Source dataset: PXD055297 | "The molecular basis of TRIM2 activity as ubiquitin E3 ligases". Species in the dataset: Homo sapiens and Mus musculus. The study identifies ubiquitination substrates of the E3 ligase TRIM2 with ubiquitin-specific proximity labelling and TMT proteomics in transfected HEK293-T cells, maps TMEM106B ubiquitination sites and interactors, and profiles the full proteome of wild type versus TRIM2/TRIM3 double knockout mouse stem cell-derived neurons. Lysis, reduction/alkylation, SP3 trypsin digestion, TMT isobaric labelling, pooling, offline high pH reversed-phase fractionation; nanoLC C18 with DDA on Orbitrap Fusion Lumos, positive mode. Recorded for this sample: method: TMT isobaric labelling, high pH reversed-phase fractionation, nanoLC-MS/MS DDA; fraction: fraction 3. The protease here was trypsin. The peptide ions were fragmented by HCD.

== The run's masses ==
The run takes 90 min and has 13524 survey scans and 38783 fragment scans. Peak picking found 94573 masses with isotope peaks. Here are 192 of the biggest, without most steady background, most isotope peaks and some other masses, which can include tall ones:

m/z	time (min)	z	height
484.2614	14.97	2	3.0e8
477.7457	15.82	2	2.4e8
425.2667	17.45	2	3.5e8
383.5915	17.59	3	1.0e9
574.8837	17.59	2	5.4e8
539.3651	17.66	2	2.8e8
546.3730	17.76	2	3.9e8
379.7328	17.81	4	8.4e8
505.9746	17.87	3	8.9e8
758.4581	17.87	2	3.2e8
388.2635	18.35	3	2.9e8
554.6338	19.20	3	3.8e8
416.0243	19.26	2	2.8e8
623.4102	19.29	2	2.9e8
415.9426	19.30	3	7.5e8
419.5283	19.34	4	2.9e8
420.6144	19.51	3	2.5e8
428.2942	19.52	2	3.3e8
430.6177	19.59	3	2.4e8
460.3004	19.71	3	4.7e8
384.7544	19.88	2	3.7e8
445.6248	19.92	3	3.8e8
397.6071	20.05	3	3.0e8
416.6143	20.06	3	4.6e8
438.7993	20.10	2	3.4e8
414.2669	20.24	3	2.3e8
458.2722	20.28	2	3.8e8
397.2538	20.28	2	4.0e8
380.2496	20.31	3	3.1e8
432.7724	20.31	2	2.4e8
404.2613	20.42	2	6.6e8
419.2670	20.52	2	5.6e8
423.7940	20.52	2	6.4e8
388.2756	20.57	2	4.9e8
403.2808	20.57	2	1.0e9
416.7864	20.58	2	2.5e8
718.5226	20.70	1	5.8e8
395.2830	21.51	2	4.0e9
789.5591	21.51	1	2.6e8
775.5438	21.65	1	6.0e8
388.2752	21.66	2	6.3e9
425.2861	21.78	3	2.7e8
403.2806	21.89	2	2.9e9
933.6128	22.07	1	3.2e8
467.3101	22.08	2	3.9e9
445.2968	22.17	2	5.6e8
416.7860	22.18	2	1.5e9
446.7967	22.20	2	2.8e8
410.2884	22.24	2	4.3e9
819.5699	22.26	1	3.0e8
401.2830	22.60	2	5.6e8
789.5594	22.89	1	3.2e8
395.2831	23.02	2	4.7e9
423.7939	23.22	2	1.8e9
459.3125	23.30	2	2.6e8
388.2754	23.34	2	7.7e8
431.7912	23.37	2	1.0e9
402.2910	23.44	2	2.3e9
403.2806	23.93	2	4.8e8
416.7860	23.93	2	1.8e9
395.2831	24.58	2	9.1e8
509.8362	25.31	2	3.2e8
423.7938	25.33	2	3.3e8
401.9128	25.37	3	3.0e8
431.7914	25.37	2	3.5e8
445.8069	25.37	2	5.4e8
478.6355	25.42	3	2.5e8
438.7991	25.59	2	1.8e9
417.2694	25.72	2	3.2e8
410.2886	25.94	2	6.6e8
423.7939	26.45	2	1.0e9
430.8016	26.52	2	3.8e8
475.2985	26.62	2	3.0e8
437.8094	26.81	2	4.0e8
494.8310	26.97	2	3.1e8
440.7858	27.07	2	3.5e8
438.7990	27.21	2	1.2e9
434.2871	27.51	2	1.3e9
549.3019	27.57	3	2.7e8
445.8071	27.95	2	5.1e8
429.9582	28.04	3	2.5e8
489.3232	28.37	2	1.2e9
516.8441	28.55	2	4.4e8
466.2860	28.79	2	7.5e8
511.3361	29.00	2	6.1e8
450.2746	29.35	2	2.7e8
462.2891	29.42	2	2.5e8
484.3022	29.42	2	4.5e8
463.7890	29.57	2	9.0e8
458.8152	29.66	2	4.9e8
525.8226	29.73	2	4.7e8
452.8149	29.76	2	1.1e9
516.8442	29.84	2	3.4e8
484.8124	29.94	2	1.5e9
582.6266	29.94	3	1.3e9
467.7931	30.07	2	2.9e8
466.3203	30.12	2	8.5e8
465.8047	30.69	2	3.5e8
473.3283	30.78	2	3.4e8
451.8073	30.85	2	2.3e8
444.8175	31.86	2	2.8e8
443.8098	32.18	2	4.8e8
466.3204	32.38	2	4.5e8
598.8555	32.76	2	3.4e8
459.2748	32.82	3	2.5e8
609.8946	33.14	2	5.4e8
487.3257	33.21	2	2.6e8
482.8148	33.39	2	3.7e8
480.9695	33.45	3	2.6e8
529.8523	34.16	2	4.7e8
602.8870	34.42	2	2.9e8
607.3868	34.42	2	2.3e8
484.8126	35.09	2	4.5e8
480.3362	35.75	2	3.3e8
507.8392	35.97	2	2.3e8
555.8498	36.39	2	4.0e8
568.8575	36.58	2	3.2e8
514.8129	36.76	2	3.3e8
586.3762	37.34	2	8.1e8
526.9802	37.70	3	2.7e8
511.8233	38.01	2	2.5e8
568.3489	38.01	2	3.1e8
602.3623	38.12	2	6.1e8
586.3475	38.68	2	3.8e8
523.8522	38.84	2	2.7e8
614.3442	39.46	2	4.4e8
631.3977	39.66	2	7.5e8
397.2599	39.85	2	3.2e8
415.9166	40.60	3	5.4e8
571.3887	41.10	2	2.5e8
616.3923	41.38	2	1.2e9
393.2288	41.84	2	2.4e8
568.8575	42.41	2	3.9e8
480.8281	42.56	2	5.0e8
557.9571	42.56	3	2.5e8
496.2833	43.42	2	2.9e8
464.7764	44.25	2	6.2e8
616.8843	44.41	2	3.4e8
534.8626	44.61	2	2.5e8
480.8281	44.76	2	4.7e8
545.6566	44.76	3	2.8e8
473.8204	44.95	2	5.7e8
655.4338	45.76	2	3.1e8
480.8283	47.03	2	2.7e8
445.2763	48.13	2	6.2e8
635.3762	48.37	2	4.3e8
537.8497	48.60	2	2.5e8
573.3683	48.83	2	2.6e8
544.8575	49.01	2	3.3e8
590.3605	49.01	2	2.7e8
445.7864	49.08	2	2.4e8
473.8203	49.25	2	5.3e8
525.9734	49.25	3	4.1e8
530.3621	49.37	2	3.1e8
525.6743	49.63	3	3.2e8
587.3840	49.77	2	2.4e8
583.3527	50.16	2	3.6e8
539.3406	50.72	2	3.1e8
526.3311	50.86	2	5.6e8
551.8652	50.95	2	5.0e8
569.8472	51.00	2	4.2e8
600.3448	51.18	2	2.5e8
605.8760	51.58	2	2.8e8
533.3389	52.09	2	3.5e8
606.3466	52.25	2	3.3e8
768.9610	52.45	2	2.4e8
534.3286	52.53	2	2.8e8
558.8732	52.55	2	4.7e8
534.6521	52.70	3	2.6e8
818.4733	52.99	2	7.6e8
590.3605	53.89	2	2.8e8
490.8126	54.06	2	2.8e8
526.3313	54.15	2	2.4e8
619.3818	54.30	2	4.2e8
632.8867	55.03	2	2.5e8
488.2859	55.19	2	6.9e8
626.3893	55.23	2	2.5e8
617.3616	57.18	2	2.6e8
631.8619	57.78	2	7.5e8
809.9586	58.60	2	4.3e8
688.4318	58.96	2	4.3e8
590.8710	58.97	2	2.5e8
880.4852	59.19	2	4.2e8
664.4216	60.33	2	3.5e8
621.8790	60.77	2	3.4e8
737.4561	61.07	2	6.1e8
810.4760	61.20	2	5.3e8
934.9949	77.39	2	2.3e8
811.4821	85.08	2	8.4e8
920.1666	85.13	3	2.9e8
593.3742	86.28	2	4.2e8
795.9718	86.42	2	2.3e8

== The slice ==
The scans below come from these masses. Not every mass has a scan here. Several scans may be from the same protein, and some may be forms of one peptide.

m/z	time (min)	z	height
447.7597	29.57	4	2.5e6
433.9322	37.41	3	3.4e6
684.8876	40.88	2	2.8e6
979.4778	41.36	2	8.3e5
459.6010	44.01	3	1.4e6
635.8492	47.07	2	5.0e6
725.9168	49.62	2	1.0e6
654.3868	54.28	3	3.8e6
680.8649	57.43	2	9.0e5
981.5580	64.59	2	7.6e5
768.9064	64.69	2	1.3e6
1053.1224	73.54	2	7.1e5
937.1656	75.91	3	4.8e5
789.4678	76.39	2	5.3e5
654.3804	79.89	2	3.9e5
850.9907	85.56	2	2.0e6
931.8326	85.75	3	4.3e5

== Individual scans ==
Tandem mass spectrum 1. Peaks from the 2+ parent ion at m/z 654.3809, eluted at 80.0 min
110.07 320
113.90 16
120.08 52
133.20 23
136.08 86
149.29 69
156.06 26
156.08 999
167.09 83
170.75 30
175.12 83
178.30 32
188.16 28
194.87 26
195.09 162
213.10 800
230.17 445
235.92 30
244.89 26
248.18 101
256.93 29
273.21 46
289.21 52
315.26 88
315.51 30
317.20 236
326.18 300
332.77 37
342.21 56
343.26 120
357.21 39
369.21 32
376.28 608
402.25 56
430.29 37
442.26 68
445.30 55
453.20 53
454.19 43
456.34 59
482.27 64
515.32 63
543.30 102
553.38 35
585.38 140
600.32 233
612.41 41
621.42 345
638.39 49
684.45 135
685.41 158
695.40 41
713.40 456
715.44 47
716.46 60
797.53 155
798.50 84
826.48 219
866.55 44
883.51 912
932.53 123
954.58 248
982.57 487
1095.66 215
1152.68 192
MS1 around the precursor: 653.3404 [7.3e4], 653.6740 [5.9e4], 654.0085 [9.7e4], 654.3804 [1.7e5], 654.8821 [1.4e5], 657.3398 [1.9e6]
Fragment assignments: y1 = 156.08, y2 = 213.10, y3 = 326.18, y5 = 482.27, b1 = 317.20, b3 = 543.30, b4 = 600.32, b5 = 713.40, b6 = 826.48, b7 = 883.51, b8 = 982.57, b9 = 1095.66, b10 = 1152.68, y2-H2O = 195.09, b5-H2O = 695.40, a1 = 289.21, a5 = 685.41, a8 = 954.58, imm. H = 110.07, intact tag = 230.17
Proposed peptide: [TMT6plex]-SPEGLLGVLGH
Conf.: very strong
Source protein: Mediator of RNA polymerase II transcription subunit 24 (Med24, Q99K74)

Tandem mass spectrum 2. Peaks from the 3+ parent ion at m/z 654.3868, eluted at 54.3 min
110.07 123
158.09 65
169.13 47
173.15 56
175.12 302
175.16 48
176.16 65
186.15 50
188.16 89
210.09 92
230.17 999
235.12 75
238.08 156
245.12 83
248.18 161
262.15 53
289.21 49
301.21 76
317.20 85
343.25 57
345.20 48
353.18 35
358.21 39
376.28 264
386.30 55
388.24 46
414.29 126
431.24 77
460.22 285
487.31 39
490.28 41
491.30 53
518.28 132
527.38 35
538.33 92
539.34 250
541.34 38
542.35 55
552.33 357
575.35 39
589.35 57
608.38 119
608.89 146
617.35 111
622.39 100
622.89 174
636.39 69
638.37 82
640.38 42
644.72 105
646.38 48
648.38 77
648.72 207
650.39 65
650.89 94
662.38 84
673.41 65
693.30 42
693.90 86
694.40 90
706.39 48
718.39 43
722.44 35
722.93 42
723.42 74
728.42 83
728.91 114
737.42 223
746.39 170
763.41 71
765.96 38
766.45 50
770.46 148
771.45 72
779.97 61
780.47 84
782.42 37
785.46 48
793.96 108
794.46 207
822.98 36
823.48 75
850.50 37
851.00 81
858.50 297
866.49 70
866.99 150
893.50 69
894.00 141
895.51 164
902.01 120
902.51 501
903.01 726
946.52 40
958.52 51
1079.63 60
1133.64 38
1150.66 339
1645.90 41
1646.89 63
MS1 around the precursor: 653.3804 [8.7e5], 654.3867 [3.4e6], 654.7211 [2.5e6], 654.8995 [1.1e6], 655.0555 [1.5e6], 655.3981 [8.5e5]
Fragment assignments: y1 = 175.12, y2 = 262.15, y5 = 575.35, y6 = 662.38, y8 = 858.50, y9++ = 608.38, y11++ = 722.44, y12++ = 765.96, y13++ = 822.98, b1 = 317.20, b2 = 431.24, b3 = 518.28, b4 = 617.35, b5 = 746.39, b6++ = 552.33, b8++ = 650.39, b9++ = 693.90, b10++ = 737.42, b11++ = 793.96, b12++ = 850.50, y1-NH3 = 158.09, y2-NH3 = 245.12, y3-NH3 = 358.21, b10-H2O++ = 728.42, a1 = 289.21, a3 = 490.28, a4 = 589.35, a5 = 718.39, prec-H2O+++ = 648.38, prec-NH3+++ = 648.72, internal SVEK[TMT6plex] = 673.41, intact tag = 230.17, y9++ 13C = 608.89, b8++ 13C = 650.89, b9++ 13C = 694.40, y11++ 13C = 722.93, b10-H2O++ 13C = 728.91, y12++ 13C = 766.45
Proposed peptide: [TMT6plex]-SNSVEK[TMT6plex]PVSSLLSR
Conf.: weak
Runners-up: [TMT6plex]-SNSVEK[TMT6plex]PVSSILSR, very weak
Source protein: Ena/VASP-like protein (Evl, P70429)

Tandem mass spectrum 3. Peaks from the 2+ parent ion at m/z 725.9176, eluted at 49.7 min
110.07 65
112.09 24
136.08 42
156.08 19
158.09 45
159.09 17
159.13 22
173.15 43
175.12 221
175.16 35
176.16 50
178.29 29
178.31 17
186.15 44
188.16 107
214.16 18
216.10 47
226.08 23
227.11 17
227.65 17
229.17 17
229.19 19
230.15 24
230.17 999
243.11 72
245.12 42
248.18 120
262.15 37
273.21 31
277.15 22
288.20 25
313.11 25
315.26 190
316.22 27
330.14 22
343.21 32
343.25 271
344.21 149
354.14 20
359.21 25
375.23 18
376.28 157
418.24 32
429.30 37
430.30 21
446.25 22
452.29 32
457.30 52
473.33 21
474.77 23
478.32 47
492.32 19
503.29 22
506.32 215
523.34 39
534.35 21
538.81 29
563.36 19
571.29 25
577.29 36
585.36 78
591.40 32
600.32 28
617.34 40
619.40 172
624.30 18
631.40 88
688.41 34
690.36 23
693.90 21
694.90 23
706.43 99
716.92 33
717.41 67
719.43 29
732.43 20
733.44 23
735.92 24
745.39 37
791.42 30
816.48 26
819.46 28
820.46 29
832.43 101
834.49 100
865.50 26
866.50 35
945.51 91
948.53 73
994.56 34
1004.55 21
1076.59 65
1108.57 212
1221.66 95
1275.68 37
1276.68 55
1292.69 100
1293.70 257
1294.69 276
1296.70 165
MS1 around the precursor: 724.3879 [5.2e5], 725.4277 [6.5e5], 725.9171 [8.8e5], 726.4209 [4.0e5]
Fragment assignments: y1 = 175.12, y2 = 262.15, y3 = 375.23, y4 = 503.29, y5 = 617.34, y6 = 745.39, y7 = 832.43, y8 = 945.51, y9 = 1108.57, b1 = 343.25, b2 = 506.32, b3 = 619.40, b4 = 706.43, b5 = 834.49, b6 = 948.53, b7 = 1076.59, y1-NH3 = 158.09, y2-NH3 = 245.12, b5-H2O = 816.48, a1 = 315.26, a2 = 478.32, a3 = 591.40, imm. R-NH3 = 112.09, imm. Y = 136.08, intact tag = 230.17
Proposed peptide: [TMT6plex]-LYLSQNQISR
Conf.: very strong
Source protein: Amphoterin-induced protein 1 (Amigo1, Q80ZD8)

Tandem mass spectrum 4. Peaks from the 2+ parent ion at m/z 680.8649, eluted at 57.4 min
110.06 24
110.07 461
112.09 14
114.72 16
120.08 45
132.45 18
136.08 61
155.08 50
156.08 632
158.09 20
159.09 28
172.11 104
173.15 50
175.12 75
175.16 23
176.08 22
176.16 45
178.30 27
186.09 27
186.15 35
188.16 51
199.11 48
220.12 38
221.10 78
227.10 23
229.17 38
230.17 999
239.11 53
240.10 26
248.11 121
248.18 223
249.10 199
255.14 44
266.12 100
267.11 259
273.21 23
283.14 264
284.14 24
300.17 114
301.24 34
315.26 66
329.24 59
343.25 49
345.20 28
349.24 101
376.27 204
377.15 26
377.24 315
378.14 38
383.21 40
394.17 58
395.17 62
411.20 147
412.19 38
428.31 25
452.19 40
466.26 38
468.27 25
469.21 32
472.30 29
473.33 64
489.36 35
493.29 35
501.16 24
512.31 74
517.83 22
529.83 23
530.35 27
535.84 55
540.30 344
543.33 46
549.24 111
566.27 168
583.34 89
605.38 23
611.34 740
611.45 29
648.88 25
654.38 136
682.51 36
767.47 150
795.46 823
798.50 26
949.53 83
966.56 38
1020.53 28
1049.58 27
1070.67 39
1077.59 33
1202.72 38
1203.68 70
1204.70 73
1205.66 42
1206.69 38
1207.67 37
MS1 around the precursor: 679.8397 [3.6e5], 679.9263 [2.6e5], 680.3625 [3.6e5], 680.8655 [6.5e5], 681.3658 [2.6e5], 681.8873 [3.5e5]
Fragment assignments: y1 = 156.08, y2 = 284.14, y4 = 469.21, y5 = 566.27, b1 = 377.24, b2 = 540.30, b3 = 611.34, b5 = 795.46, b7 = 949.53, b8 = 1077.59, b9 = 1205.66, y2-H2O = 266.12, y2-NH3 = 267.11, y3-NH3 = 395.17, y4-NH3 = 452.19, y5-NH3 = 549.24, a1 = 349.24, a2 = 512.31, a3 = 583.34, a5 = 767.47, internal PG = 155.08, internal GQ-CO = 158.09, internal GQ = 186.09, internal PGQ = 283.14, internal PGQQ = 411.20, imm. H = 110.07, imm. F = 120.08, imm. Y = 136.08, intact tag = 230.17
Proposed peptide: [TMT6plex]-FYAALPGQQH
Conf.: very strong
Source protein: Mediator of RNA polymerase II transcription subunit 1 (Med1, Q925J9)

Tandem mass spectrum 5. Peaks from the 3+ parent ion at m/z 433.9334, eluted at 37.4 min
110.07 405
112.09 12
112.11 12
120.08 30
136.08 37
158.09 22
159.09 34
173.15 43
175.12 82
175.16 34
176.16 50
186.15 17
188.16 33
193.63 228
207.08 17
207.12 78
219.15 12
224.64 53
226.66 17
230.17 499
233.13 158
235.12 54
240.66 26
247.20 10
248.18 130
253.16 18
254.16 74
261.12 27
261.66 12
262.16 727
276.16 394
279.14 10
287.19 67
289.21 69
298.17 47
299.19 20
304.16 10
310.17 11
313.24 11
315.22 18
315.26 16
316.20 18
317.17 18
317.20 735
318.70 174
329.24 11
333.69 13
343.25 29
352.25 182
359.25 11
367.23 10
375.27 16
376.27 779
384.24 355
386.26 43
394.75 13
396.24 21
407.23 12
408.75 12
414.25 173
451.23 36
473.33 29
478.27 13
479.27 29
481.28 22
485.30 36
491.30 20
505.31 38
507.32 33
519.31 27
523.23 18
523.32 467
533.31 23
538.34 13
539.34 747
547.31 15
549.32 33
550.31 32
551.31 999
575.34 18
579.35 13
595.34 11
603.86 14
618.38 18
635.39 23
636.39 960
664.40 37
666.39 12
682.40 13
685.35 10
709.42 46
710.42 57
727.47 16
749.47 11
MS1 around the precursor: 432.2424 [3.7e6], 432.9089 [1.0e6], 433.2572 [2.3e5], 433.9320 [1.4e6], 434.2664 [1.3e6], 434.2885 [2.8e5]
Fragment assignments: y1 = 376.27, y2 = 539.34, y3 = 636.39, y3++ = 318.70, b1 = 317.20, b2 = 414.25, b3 = 551.31, b3++ = 276.16, b4 = 664.40, y1-NH3 = 359.25, y2-NH3++ = 261.66, y3-H2O = 618.38, b2-H2O = 396.24, b3-H2O = 533.31, a1 = 289.21, a2 = 386.26, a3 = 523.32, internal PH-CO = 207.12, internal PY-CO = 233.13, internal PH = 235.12, internal PY = 261.12, imm. H = 110.07, imm. Y = 136.08, intact tag = 230.17
Proposed peptide: [TMT6plex]-SPHIPYK[TMT6plex]
Conf.: very strong
Source protein: Ubiquitin carboxyl-terminal hydrolase 22 (Usp22, Q5DU02) (or a close relative)

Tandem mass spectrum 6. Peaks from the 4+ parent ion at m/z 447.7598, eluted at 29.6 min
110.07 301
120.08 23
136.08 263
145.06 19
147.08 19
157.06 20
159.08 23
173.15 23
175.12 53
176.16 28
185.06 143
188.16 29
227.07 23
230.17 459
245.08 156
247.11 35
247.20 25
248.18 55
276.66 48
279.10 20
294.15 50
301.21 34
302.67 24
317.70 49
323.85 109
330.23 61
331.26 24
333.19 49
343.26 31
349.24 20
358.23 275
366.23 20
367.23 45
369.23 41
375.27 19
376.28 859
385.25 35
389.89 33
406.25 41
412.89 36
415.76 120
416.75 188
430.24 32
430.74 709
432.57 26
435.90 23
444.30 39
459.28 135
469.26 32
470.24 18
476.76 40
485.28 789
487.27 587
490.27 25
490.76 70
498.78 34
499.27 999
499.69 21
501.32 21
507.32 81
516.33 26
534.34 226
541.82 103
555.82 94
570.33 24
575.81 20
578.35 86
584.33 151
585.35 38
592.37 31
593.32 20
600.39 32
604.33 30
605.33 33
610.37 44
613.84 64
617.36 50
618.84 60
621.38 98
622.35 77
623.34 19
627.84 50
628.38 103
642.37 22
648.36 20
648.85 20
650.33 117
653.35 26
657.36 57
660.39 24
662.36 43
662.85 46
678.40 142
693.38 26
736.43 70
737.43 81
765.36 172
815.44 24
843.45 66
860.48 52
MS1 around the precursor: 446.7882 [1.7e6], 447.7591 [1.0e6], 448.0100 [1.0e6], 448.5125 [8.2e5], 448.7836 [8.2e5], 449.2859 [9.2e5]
Fragment assignments: y1 = 376.28, y3 = 534.34, y4 = 621.38, y5 = 678.40, b3++ = 317.70, b4++ = 366.23, b5 = 860.48, b5++ = 430.74, b6++ = 499.27, b6+++ = 333.19, b7++ = 555.82, b8++ = 584.33, b8+++ = 389.89, b9++ = 627.84, y3-H2O = 516.33, y5-H2O = 660.39, b3-NH3 = 617.36, b5-NH3 = 843.45, b6-H2O++ = 490.27, b6-NH3++ = 490.76, b8-NH3++ = 575.81, b9-H2O++ = 618.84, b10-H2O++ = 662.36, a1 = 349.24, internal GS = 145.06, internal SA = 159.08, imm. H = 110.07, imm. F = 120.08, intact tag = 230.17, b10-H2O++ 13C = 662.85
Proposed peptide: [TMT6plex]-FTRPEHLGSSAK[TMT6plex]
Conf.: very strong
Source protein: Ubiquitin carboxyl-terminal hydrolase 22 (Usp22, Q5DU02) (or a close relative)

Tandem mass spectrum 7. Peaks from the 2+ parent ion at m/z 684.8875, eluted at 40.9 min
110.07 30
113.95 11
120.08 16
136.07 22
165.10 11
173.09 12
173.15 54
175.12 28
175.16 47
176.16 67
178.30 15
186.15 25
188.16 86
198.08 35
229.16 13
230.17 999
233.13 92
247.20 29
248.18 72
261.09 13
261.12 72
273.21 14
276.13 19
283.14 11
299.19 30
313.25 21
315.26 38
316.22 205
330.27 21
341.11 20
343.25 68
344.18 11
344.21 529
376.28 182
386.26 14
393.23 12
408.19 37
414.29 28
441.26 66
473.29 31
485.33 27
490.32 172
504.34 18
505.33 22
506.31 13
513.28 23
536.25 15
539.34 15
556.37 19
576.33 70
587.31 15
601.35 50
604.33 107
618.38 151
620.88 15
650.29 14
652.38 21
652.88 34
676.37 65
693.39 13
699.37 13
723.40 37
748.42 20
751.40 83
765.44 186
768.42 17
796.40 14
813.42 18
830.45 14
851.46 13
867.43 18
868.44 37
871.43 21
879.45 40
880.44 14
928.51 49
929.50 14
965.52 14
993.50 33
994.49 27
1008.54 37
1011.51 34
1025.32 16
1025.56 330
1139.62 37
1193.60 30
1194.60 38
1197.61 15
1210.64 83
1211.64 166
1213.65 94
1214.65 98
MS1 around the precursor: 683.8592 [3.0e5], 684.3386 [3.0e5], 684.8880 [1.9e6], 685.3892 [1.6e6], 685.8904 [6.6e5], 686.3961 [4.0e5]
Fragment assignments: y1 = 376.28, y2 = 490.32, y3 = 618.38, y4 = 765.44, y5 = 928.51, y6 = 1025.56, y6++ = 513.28, b1 = 344.21, b2 = 441.26, b3 = 604.33, b4 = 751.40, b5 = 879.45, b6 = 993.50, y2-NH3 = 473.29, y3-NH3 = 601.35, y4-NH3 = 748.42, y6-NH3 = 1008.54, a1 = 316.22, a3 = 576.33, a4 = 723.40, a5 = 851.46, prec-NH3++ = 676.37, internal PY-CO = 233.13, internal PY = 261.12, internal FQ = 276.13, internal PYF = 408.19, internal PYFQ = 536.25, internal PYFQN = 650.29, imm. F = 120.08, imm. Y = 136.07, intact tag = 230.17
Proposed peptide: [TMT6plex]-NPYFQNK[TMT6plex]
Conf.: very strong
Source protein: Testis-specific Y-encoded-like protein 5 (Tspyl5, Q69ZB3) (or a close relative)

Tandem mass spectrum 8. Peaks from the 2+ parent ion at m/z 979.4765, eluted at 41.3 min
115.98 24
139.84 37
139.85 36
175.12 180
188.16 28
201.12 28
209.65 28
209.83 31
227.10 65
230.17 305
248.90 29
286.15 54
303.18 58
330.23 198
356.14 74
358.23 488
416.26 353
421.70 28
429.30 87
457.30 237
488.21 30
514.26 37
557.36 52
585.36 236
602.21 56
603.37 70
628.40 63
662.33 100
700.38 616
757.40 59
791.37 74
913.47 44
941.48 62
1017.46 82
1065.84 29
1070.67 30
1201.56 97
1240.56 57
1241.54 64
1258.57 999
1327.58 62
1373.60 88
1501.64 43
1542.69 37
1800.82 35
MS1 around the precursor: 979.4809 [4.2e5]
Fragment assignments: y1 = 175.12, y2 = 303.18, y3 = 416.26, y5 = 662.33, y6 = 791.37, y8 = 1017.46, y10 = 1201.56, y11 = 1258.57, y12 = 1373.60, y13 = 1501.64, b1 = 358.23, b2 = 457.30, b3 = 585.36, b4 = 700.38, b5 = 757.40, b7 = 941.48, b12 = 1542.69, y2-NH3 = 286.15, y4-NH3 = 514.26, y11-H2O = 1240.56, y11-NH3 = 1241.54, a1 = 330.23, a2 = 429.30, a3 = 557.36, internal PE = 227.10, internal PEE = 356.14, internal PEEMD = 602.21, intact tag = 230.17
Proposed peptide: [TMT6plex]-QVQN[Deamidated]GPSPEEMDIQR
Conf.: very strong
Source protein: Ena/VASP-like protein (Evl, P70429)

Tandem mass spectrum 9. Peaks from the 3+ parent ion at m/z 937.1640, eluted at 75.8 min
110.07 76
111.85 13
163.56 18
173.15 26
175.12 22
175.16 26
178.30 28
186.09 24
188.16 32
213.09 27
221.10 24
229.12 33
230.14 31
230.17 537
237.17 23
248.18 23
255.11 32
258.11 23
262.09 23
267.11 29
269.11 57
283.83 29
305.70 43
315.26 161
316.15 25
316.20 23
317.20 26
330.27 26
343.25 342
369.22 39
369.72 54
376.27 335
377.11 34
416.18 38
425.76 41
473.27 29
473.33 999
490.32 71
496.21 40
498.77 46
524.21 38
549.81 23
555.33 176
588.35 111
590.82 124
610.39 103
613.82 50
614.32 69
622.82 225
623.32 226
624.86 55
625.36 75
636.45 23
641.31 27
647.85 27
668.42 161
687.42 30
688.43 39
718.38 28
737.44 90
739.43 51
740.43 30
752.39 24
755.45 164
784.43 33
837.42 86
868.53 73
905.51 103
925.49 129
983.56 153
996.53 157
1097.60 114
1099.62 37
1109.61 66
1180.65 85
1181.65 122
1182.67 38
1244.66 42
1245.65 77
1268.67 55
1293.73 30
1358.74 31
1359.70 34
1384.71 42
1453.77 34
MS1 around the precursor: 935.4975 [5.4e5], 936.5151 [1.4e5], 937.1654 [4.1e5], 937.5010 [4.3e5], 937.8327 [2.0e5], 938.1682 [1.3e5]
Fragment assignments: y1 = 376.27, y2 = 473.33, y2++ = 237.17, y3 = 610.39, y3++ = 305.70, y4 = 739.43, y6 = 925.49, y7 = 996.53, y7++ = 498.77, y8 = 1109.61, y9 = 1180.65, y9++ = 590.82, b1 = 343.25, b3 = 555.33, b4 = 668.42, b5 = 755.45, b6 = 868.53, b7 = 983.56, b8 = 1097.60, y12-NH3++ = 718.38, b5-H2O = 737.44, a1 = 315.26, internal GQ = 186.09, internal PD = 213.09, internal DL = 229.12, internal AGE = 258.11, internal NM[Oxidation] = 262.09, internal EH = 267.11, internal DNM[Oxidation] = 377.11, internal PDLSLD = 641.31, imm. H = 110.07, intact tag = 230.17, y9 13C = 1181.65
Proposed peptide: [TMT6plex]-LPDLSLDNM[Oxidation]IGQSAIAGEEHPK[TMT6plex]
Conf.: very strong
Source protein: WD repeat-containing protein 11 (Wdr11, Q8K1X1)

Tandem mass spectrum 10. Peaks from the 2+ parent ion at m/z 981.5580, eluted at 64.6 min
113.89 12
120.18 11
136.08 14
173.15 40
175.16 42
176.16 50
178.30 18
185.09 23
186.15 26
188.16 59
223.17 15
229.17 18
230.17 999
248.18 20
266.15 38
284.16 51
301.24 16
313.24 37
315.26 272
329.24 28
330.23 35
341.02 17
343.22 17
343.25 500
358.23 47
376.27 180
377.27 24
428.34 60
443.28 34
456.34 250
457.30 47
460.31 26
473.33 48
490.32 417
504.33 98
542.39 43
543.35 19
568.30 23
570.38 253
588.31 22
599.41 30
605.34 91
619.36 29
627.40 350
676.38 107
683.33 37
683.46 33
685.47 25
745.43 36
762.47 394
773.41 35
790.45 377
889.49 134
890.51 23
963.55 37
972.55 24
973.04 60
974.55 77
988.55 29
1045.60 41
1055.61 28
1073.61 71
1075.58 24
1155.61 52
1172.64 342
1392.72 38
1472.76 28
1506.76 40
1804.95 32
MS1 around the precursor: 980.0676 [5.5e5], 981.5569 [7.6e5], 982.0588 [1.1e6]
Fragment assignments: y1 = 376.27, y2 = 490.32, y3 = 605.34, y4 = 676.38, y6 = 889.49, y7 = 988.55, y8 = 1075.58, y9 = 1172.64, y11 = 1392.72, y12 = 1506.76, b1 = 343.25, b2 = 456.34, b3 = 570.38, b4 = 627.40, b7 = 974.55, b8 = 1073.61, y3-NH3 = 588.31, y9-NH3 = 1155.61, b8-H2O = 1055.61, a1 = 315.26, a2 = 428.34, a3 = 542.39, a4 = 599.41, prec-H2O++ = 972.55, prec-NH3++ = 973.04, internal PS = 185.09, internal PSV-H2O = 266.15, internal PSV = 284.16, internal PSVVNA = 568.30, imm. Y = 136.08, intact tag = 230.17
Proposed peptide: [TMT6plex]-LINGYPSVVNADNK[TMT6plex]
Conf.: very strong
Source protein: PAX3- and PAX7-binding protein 1 (Paxbp1, P58501)

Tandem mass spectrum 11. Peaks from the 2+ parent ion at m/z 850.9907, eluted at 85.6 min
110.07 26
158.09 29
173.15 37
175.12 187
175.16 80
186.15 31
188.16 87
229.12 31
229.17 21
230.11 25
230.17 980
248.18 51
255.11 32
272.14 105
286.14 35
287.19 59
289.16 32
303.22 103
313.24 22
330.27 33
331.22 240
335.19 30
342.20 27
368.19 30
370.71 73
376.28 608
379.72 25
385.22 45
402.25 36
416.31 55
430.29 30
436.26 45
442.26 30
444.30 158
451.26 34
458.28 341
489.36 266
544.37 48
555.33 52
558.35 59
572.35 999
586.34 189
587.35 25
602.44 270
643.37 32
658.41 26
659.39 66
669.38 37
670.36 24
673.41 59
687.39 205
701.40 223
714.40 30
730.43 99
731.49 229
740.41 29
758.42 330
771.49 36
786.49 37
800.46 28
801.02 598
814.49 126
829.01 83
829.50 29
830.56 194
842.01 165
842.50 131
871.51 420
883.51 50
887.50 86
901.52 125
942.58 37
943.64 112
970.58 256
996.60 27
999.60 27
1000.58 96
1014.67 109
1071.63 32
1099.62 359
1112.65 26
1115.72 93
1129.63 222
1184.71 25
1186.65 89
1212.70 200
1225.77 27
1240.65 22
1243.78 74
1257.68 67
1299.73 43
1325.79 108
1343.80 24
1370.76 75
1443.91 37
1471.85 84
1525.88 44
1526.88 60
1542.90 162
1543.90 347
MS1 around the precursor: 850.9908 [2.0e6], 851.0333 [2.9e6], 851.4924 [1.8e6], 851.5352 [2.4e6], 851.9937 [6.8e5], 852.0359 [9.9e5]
Fragment assignments: y1 = 175.12, y2 = 289.16, y3 = 402.25, y7 = 800.46, y8 = 887.50, y9 = 1000.58, y11 = 1257.68, y12 = 1370.76, b1 = 331.22, b2 = 444.30, b4 = 701.40, b5 = 814.49, b6 = 901.52, b8 = 1129.63, b9 = 1186.65, b10 = 1299.73, y1-NH3 = 158.09, y2-NH3 = 272.14, y3-NH3 = 385.22, y6-NH3 = 670.36, y6-H2O++ = 335.19, y11-NH3 = 1240.65, b6-H2O = 883.51, b7-H2O = 996.60, a1 = 303.22, a2 = 416.31, a3 = 544.37, a4 = 673.41, a5 = 786.49, internal IDG = 286.14, intact tag = 230.17
Proposed peptide: [TMT6plex]-TLQELSIDGLLNR
Conf.: very strong
Source protein: PAX3- and PAX7-binding protein 1 (Paxbp1, P58501)

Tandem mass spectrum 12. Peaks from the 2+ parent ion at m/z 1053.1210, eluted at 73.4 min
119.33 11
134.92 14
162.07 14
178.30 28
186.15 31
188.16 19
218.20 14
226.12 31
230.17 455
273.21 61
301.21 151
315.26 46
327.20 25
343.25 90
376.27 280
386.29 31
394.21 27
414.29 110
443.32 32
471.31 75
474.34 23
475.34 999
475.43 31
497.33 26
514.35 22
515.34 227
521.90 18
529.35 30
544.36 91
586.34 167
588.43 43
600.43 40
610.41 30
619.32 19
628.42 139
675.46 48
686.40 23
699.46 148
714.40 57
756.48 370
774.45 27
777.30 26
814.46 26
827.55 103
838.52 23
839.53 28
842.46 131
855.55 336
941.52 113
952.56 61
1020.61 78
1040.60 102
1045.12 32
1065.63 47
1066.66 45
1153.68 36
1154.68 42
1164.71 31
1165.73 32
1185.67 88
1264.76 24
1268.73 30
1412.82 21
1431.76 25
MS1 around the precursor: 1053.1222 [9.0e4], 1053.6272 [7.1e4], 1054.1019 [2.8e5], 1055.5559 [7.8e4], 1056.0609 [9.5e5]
Fragment assignments: y1 = 376.27, y2 = 475.34, y3 = 588.43, y4 = 675.46, y5 = 838.52, y6 = 952.56, y8 = 1164.71, b1 = 343.25, b2 = 471.31, b3 = 586.34, b4 = 714.40, b5 = 842.46, b6 = 941.52, b7 = 1040.60, b8 = 1153.68, a1 = 315.26, a2 = 443.32, a4 = 686.40, a5 = 814.46, internal QVV = 327.20, intact tag = 230.17, b8 13C = 1154.68
Proposed peptide: [TMT6plex]-LQDQQVVINYSIVK[TMT6plex]
Conf.: very strong
Source protein: Ena/VASP-like protein (Evl, P70429)

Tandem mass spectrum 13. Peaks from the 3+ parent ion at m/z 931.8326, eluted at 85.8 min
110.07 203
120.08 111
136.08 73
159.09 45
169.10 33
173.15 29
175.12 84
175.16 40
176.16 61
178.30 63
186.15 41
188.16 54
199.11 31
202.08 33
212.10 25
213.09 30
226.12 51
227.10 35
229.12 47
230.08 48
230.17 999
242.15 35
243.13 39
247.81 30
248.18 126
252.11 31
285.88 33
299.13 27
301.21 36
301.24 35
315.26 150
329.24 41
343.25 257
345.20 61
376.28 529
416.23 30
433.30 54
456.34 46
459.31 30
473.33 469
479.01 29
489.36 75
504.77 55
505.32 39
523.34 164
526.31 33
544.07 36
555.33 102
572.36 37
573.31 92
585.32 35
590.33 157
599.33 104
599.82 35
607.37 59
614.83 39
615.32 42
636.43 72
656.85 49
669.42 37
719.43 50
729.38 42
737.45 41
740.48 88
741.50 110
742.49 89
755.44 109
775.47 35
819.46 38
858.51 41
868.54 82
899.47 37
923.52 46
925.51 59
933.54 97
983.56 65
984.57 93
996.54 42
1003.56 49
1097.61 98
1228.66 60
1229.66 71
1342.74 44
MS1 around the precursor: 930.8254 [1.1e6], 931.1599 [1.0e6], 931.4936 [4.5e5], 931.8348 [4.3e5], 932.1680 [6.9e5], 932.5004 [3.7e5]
Compared with scan 9, the neutral mass is about 15.99 Da lighter. Shared peaks include scan 9's b5, b6, b7, b8, y1, y2, y6 and y7.
Fragment assignments: y1 = 376.28, y2 = 473.33, y6 = 925.51, y7 = 996.54, b1 = 343.25, b3 = 555.33, b5 = 755.44, b6 = 868.54, b7 = 983.56, b8 = 1097.61, b9 = 1228.66, b5-H2O = 737.45, a1 = 315.26, internal IAG = 242.15, imm. H = 110.07, intact tag = 230.17, b9 13C = 1229.66
Proposed peptide: [TMT6plex]-LPDLSLDNMIGQSAIAGEEHPK[TMT6plex]
Conf.: very strong
Source protein: WD repeat-containing protein 11 (Wdr11, Q8K1X1)

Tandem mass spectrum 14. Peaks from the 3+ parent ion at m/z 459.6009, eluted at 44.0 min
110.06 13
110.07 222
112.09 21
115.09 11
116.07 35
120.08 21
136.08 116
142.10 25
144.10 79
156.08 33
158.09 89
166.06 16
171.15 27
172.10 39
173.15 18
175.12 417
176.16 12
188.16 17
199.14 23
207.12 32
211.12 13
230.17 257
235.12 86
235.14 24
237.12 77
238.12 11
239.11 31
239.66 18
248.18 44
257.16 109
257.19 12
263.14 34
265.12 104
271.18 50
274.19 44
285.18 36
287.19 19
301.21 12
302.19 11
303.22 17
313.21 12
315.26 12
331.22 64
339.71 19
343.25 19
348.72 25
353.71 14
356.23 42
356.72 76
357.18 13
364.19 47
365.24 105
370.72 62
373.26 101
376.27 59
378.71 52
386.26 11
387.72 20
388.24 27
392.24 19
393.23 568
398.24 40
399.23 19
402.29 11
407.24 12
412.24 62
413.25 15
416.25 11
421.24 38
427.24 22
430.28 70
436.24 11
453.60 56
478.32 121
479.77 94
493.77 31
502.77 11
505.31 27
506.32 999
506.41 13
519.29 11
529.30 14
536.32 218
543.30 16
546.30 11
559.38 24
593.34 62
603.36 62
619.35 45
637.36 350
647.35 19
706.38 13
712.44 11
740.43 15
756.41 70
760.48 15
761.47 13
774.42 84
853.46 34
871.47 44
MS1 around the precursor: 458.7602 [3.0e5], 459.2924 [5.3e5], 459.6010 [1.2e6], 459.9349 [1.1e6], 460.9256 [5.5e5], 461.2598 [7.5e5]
Fragment assignments: y1 = 175.12, y2 = 274.19, y3 = 373.26, y4 = 536.32, y5 = 637.36, y6 = 774.42, y6++ = 387.72, y7 = 871.47, y7++ = 436.24, b1 = 393.23, b2 = 506.32, b3 = 603.36, b4 = 740.43, b4++ = 370.72, b5++ = 421.24, b6++ = 502.77, y1-NH3 = 158.09, y2-NH3 = 257.16, y3-NH3 = 356.23, y4-NH3 = 519.29, y5-H2O = 619.35, y6-H2O = 756.41, y6-H2O++ = 378.71, y7-H2O = 853.46, y7-H2O++ = 427.24, b5-H2O++ = 412.24, b6-H2O++ = 493.77, b7-H2O++ = 543.30, a1 = 365.24, a2 = 478.32, a4 = 712.44, prec-H2O+++ = 453.60, internal VV-CO = 171.15, internal VV = 199.14, internal PH-CO = 207.12, internal HT-CO = 211.12, internal PH = 235.12, internal YV-CO = 235.14, internal TY-CO = 237.12, internal HT = 239.11, internal YV = 263.14, internal TY = 265.12, internal TYV = 364.19, imm. H = 110.07, imm. R-NH3 = 112.09, imm. Y = 136.08, intact tag = 230.17
Proposed peptide: [TMT6plex]-YLPHTYVVR
Conf.: very strong
Source protein: Integral membrane protein 2A (Itm2a, Q61500)

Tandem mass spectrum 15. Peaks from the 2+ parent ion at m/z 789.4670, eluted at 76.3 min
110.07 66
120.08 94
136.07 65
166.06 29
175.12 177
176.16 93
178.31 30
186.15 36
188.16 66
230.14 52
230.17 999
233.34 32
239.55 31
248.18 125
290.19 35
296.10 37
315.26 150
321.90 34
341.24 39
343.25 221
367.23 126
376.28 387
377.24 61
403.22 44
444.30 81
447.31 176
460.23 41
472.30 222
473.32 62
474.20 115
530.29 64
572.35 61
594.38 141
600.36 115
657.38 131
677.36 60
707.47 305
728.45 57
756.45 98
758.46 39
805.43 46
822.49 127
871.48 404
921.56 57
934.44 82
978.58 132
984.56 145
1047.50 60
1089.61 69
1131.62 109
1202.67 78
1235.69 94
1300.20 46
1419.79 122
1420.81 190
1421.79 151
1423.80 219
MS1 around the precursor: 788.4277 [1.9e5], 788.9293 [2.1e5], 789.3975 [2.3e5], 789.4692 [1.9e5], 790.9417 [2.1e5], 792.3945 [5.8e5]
Fragment assignments: y1 = 376.28, y2 = 447.31, y3 = 594.38, y4 = 707.47, y5 = 822.49, y6 = 921.56, y7 = 978.58, y9 = 1235.69, b1 = 343.25, b2 = 472.30, b3 = 600.36, b4 = 657.38, b5 = 756.45, b6 = 871.48, b7 = 984.56, b8 = 1131.62, b9 = 1202.67, y8-NH3 = 1089.61, a1 = 315.26, a2 = 444.30, a5 = 728.45, imm. F = 120.08, intact tag = 230.17
Proposed peptide: [TMT6plex]-LEQGVDLFAK[TMT6plex]
Conf.: very strong
Source protein: Zinc finger, imprinted 1 (Zim1, Q8C393)

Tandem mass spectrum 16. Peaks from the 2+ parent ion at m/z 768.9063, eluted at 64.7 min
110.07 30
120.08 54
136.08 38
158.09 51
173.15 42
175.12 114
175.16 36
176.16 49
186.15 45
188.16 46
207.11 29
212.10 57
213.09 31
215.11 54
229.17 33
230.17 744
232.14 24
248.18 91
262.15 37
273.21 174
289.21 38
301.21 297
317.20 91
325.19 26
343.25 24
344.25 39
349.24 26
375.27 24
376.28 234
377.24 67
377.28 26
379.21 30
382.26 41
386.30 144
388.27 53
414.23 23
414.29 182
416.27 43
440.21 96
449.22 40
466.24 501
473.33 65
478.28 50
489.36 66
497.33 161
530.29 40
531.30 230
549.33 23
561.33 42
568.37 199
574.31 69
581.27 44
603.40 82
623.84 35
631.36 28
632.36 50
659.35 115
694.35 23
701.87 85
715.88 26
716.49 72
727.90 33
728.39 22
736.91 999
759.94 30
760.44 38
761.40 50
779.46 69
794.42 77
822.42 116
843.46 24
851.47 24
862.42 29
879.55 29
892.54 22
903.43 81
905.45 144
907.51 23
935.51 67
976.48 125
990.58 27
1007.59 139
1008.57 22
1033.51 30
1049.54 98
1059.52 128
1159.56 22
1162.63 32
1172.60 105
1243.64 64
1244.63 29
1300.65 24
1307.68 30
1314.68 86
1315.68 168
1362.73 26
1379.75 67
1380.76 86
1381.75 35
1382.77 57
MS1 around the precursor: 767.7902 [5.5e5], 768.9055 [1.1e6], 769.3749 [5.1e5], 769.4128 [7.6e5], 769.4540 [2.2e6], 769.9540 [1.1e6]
Fragment assignments: y1 = 175.12, y2 = 232.14, y3 = 379.21, y4 = 466.24, y5 = 581.27, y6 = 694.35, y8 = 905.45, y9 = 976.48, b1 = 301.21, b2 = 414.29, b3 = 561.33, b4 = 632.36, b6 = 843.46, y1-NH3 = 158.09, y2-NH3 = 215.11, y4-NH3 = 449.22, y10-CH4SO = 1059.52, y11-CH4SO = 1172.60, b3-CH4SO = 497.33, b4-CH4SO = 568.37, b6-CH4SO = 779.46, b7-CH4SO = 892.54, a1 = 273.21, a2 = 386.30, prec-CH4SO++ = 736.91, internal PNL = 325.19, internal PNLD = 440.21, imm. F = 120.08, intact tag = 230.17
Proposed peptide: [TMT6plex]-ALM[Oxidation]APNLDSFGR
Conf.: very strong
Source protein: PAX3- and PAX7-binding protein 1 (Paxbp1, P58501)

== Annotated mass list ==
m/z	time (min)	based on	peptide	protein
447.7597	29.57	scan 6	[TMT6plex]-FTRPEHLGSSAK[TMT6plex]	Usp22 (or a close relative)
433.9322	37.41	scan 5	[TMT6plex]-SPHIPYK[TMT6plex]	Usp22 (or a close relative)
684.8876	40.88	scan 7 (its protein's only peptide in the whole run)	[TMT6plex]-NPYFQNK[TMT6plex]	Tspyl5 (or a close relative) (rests on one peptide)
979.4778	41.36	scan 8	[TMT6plex]-QVQN[Deamidated]GPSPEEMDIQR	Evl
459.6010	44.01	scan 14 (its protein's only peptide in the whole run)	[TMT6plex]-YLPHTYVVR	Itm2a (rests on one peptide)
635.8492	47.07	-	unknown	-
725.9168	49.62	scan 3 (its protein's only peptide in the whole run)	[TMT6plex]-LYLSQNQISR	Amigo1 (rests on one peptide)
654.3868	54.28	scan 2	[TMT6plex]-SNSVEK[TMT6plex]PVSSLLSR (I or L uncertain)	Evl
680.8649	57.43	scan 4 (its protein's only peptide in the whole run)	[TMT6plex]-FYAALPGQQH	Med1 (rests on one peptide)
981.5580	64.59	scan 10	[TMT6plex]-LINGYPSVVNADNK[TMT6plex]	Paxbp1
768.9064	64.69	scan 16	[TMT6plex]-ALM[Oxidation]APNLDSFGR	Paxbp1
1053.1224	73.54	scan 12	[TMT6plex]-LQDQQVVINYSIVK[TMT6plex]	Evl
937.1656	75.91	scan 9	[TMT6plex]-LPDLSLDNM[Oxidation]IGQSAIAGEEHPK[TMT6plex]	Wdr11
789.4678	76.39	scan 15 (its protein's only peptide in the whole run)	[TMT6plex]-LEQGVDLFAK[TMT6plex]	Zim1 (rests on one peptide)
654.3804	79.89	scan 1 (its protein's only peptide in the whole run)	[TMT6plex]-SPEGLLGVLGH	Med24 (rests on one peptide)
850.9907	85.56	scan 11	[TMT6plex]-TLQELSIDGLLNR	Paxbp1
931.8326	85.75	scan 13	[TMT6plex]-LPDLSLDNMIGQSAIAGEEHPK[TMT6plex]	Wdr11

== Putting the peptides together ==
- Scans 2, 8 and 12: 3 peptides of Ena/VASP-like protein (Evl, P70429). These scans cover residues 54-67, 124-138 and 327-340 of its 414 residues.
- Scans 5 and 6: 2 peptides of Ubiquitin carboxyl-terminal hydrolase 22 (Usp22, Q5DU02). These scans cover residues 237-243 and 369-380 of its 525 residues. Each could also come from a close relative.
- Scans 10, 11 and 16: 3 peptides of PAX3- and PAX7-binding protein 1 (Paxbp1, P58501). These scans cover residues 507-518, 716-729 and 796-808 of its 919 residues.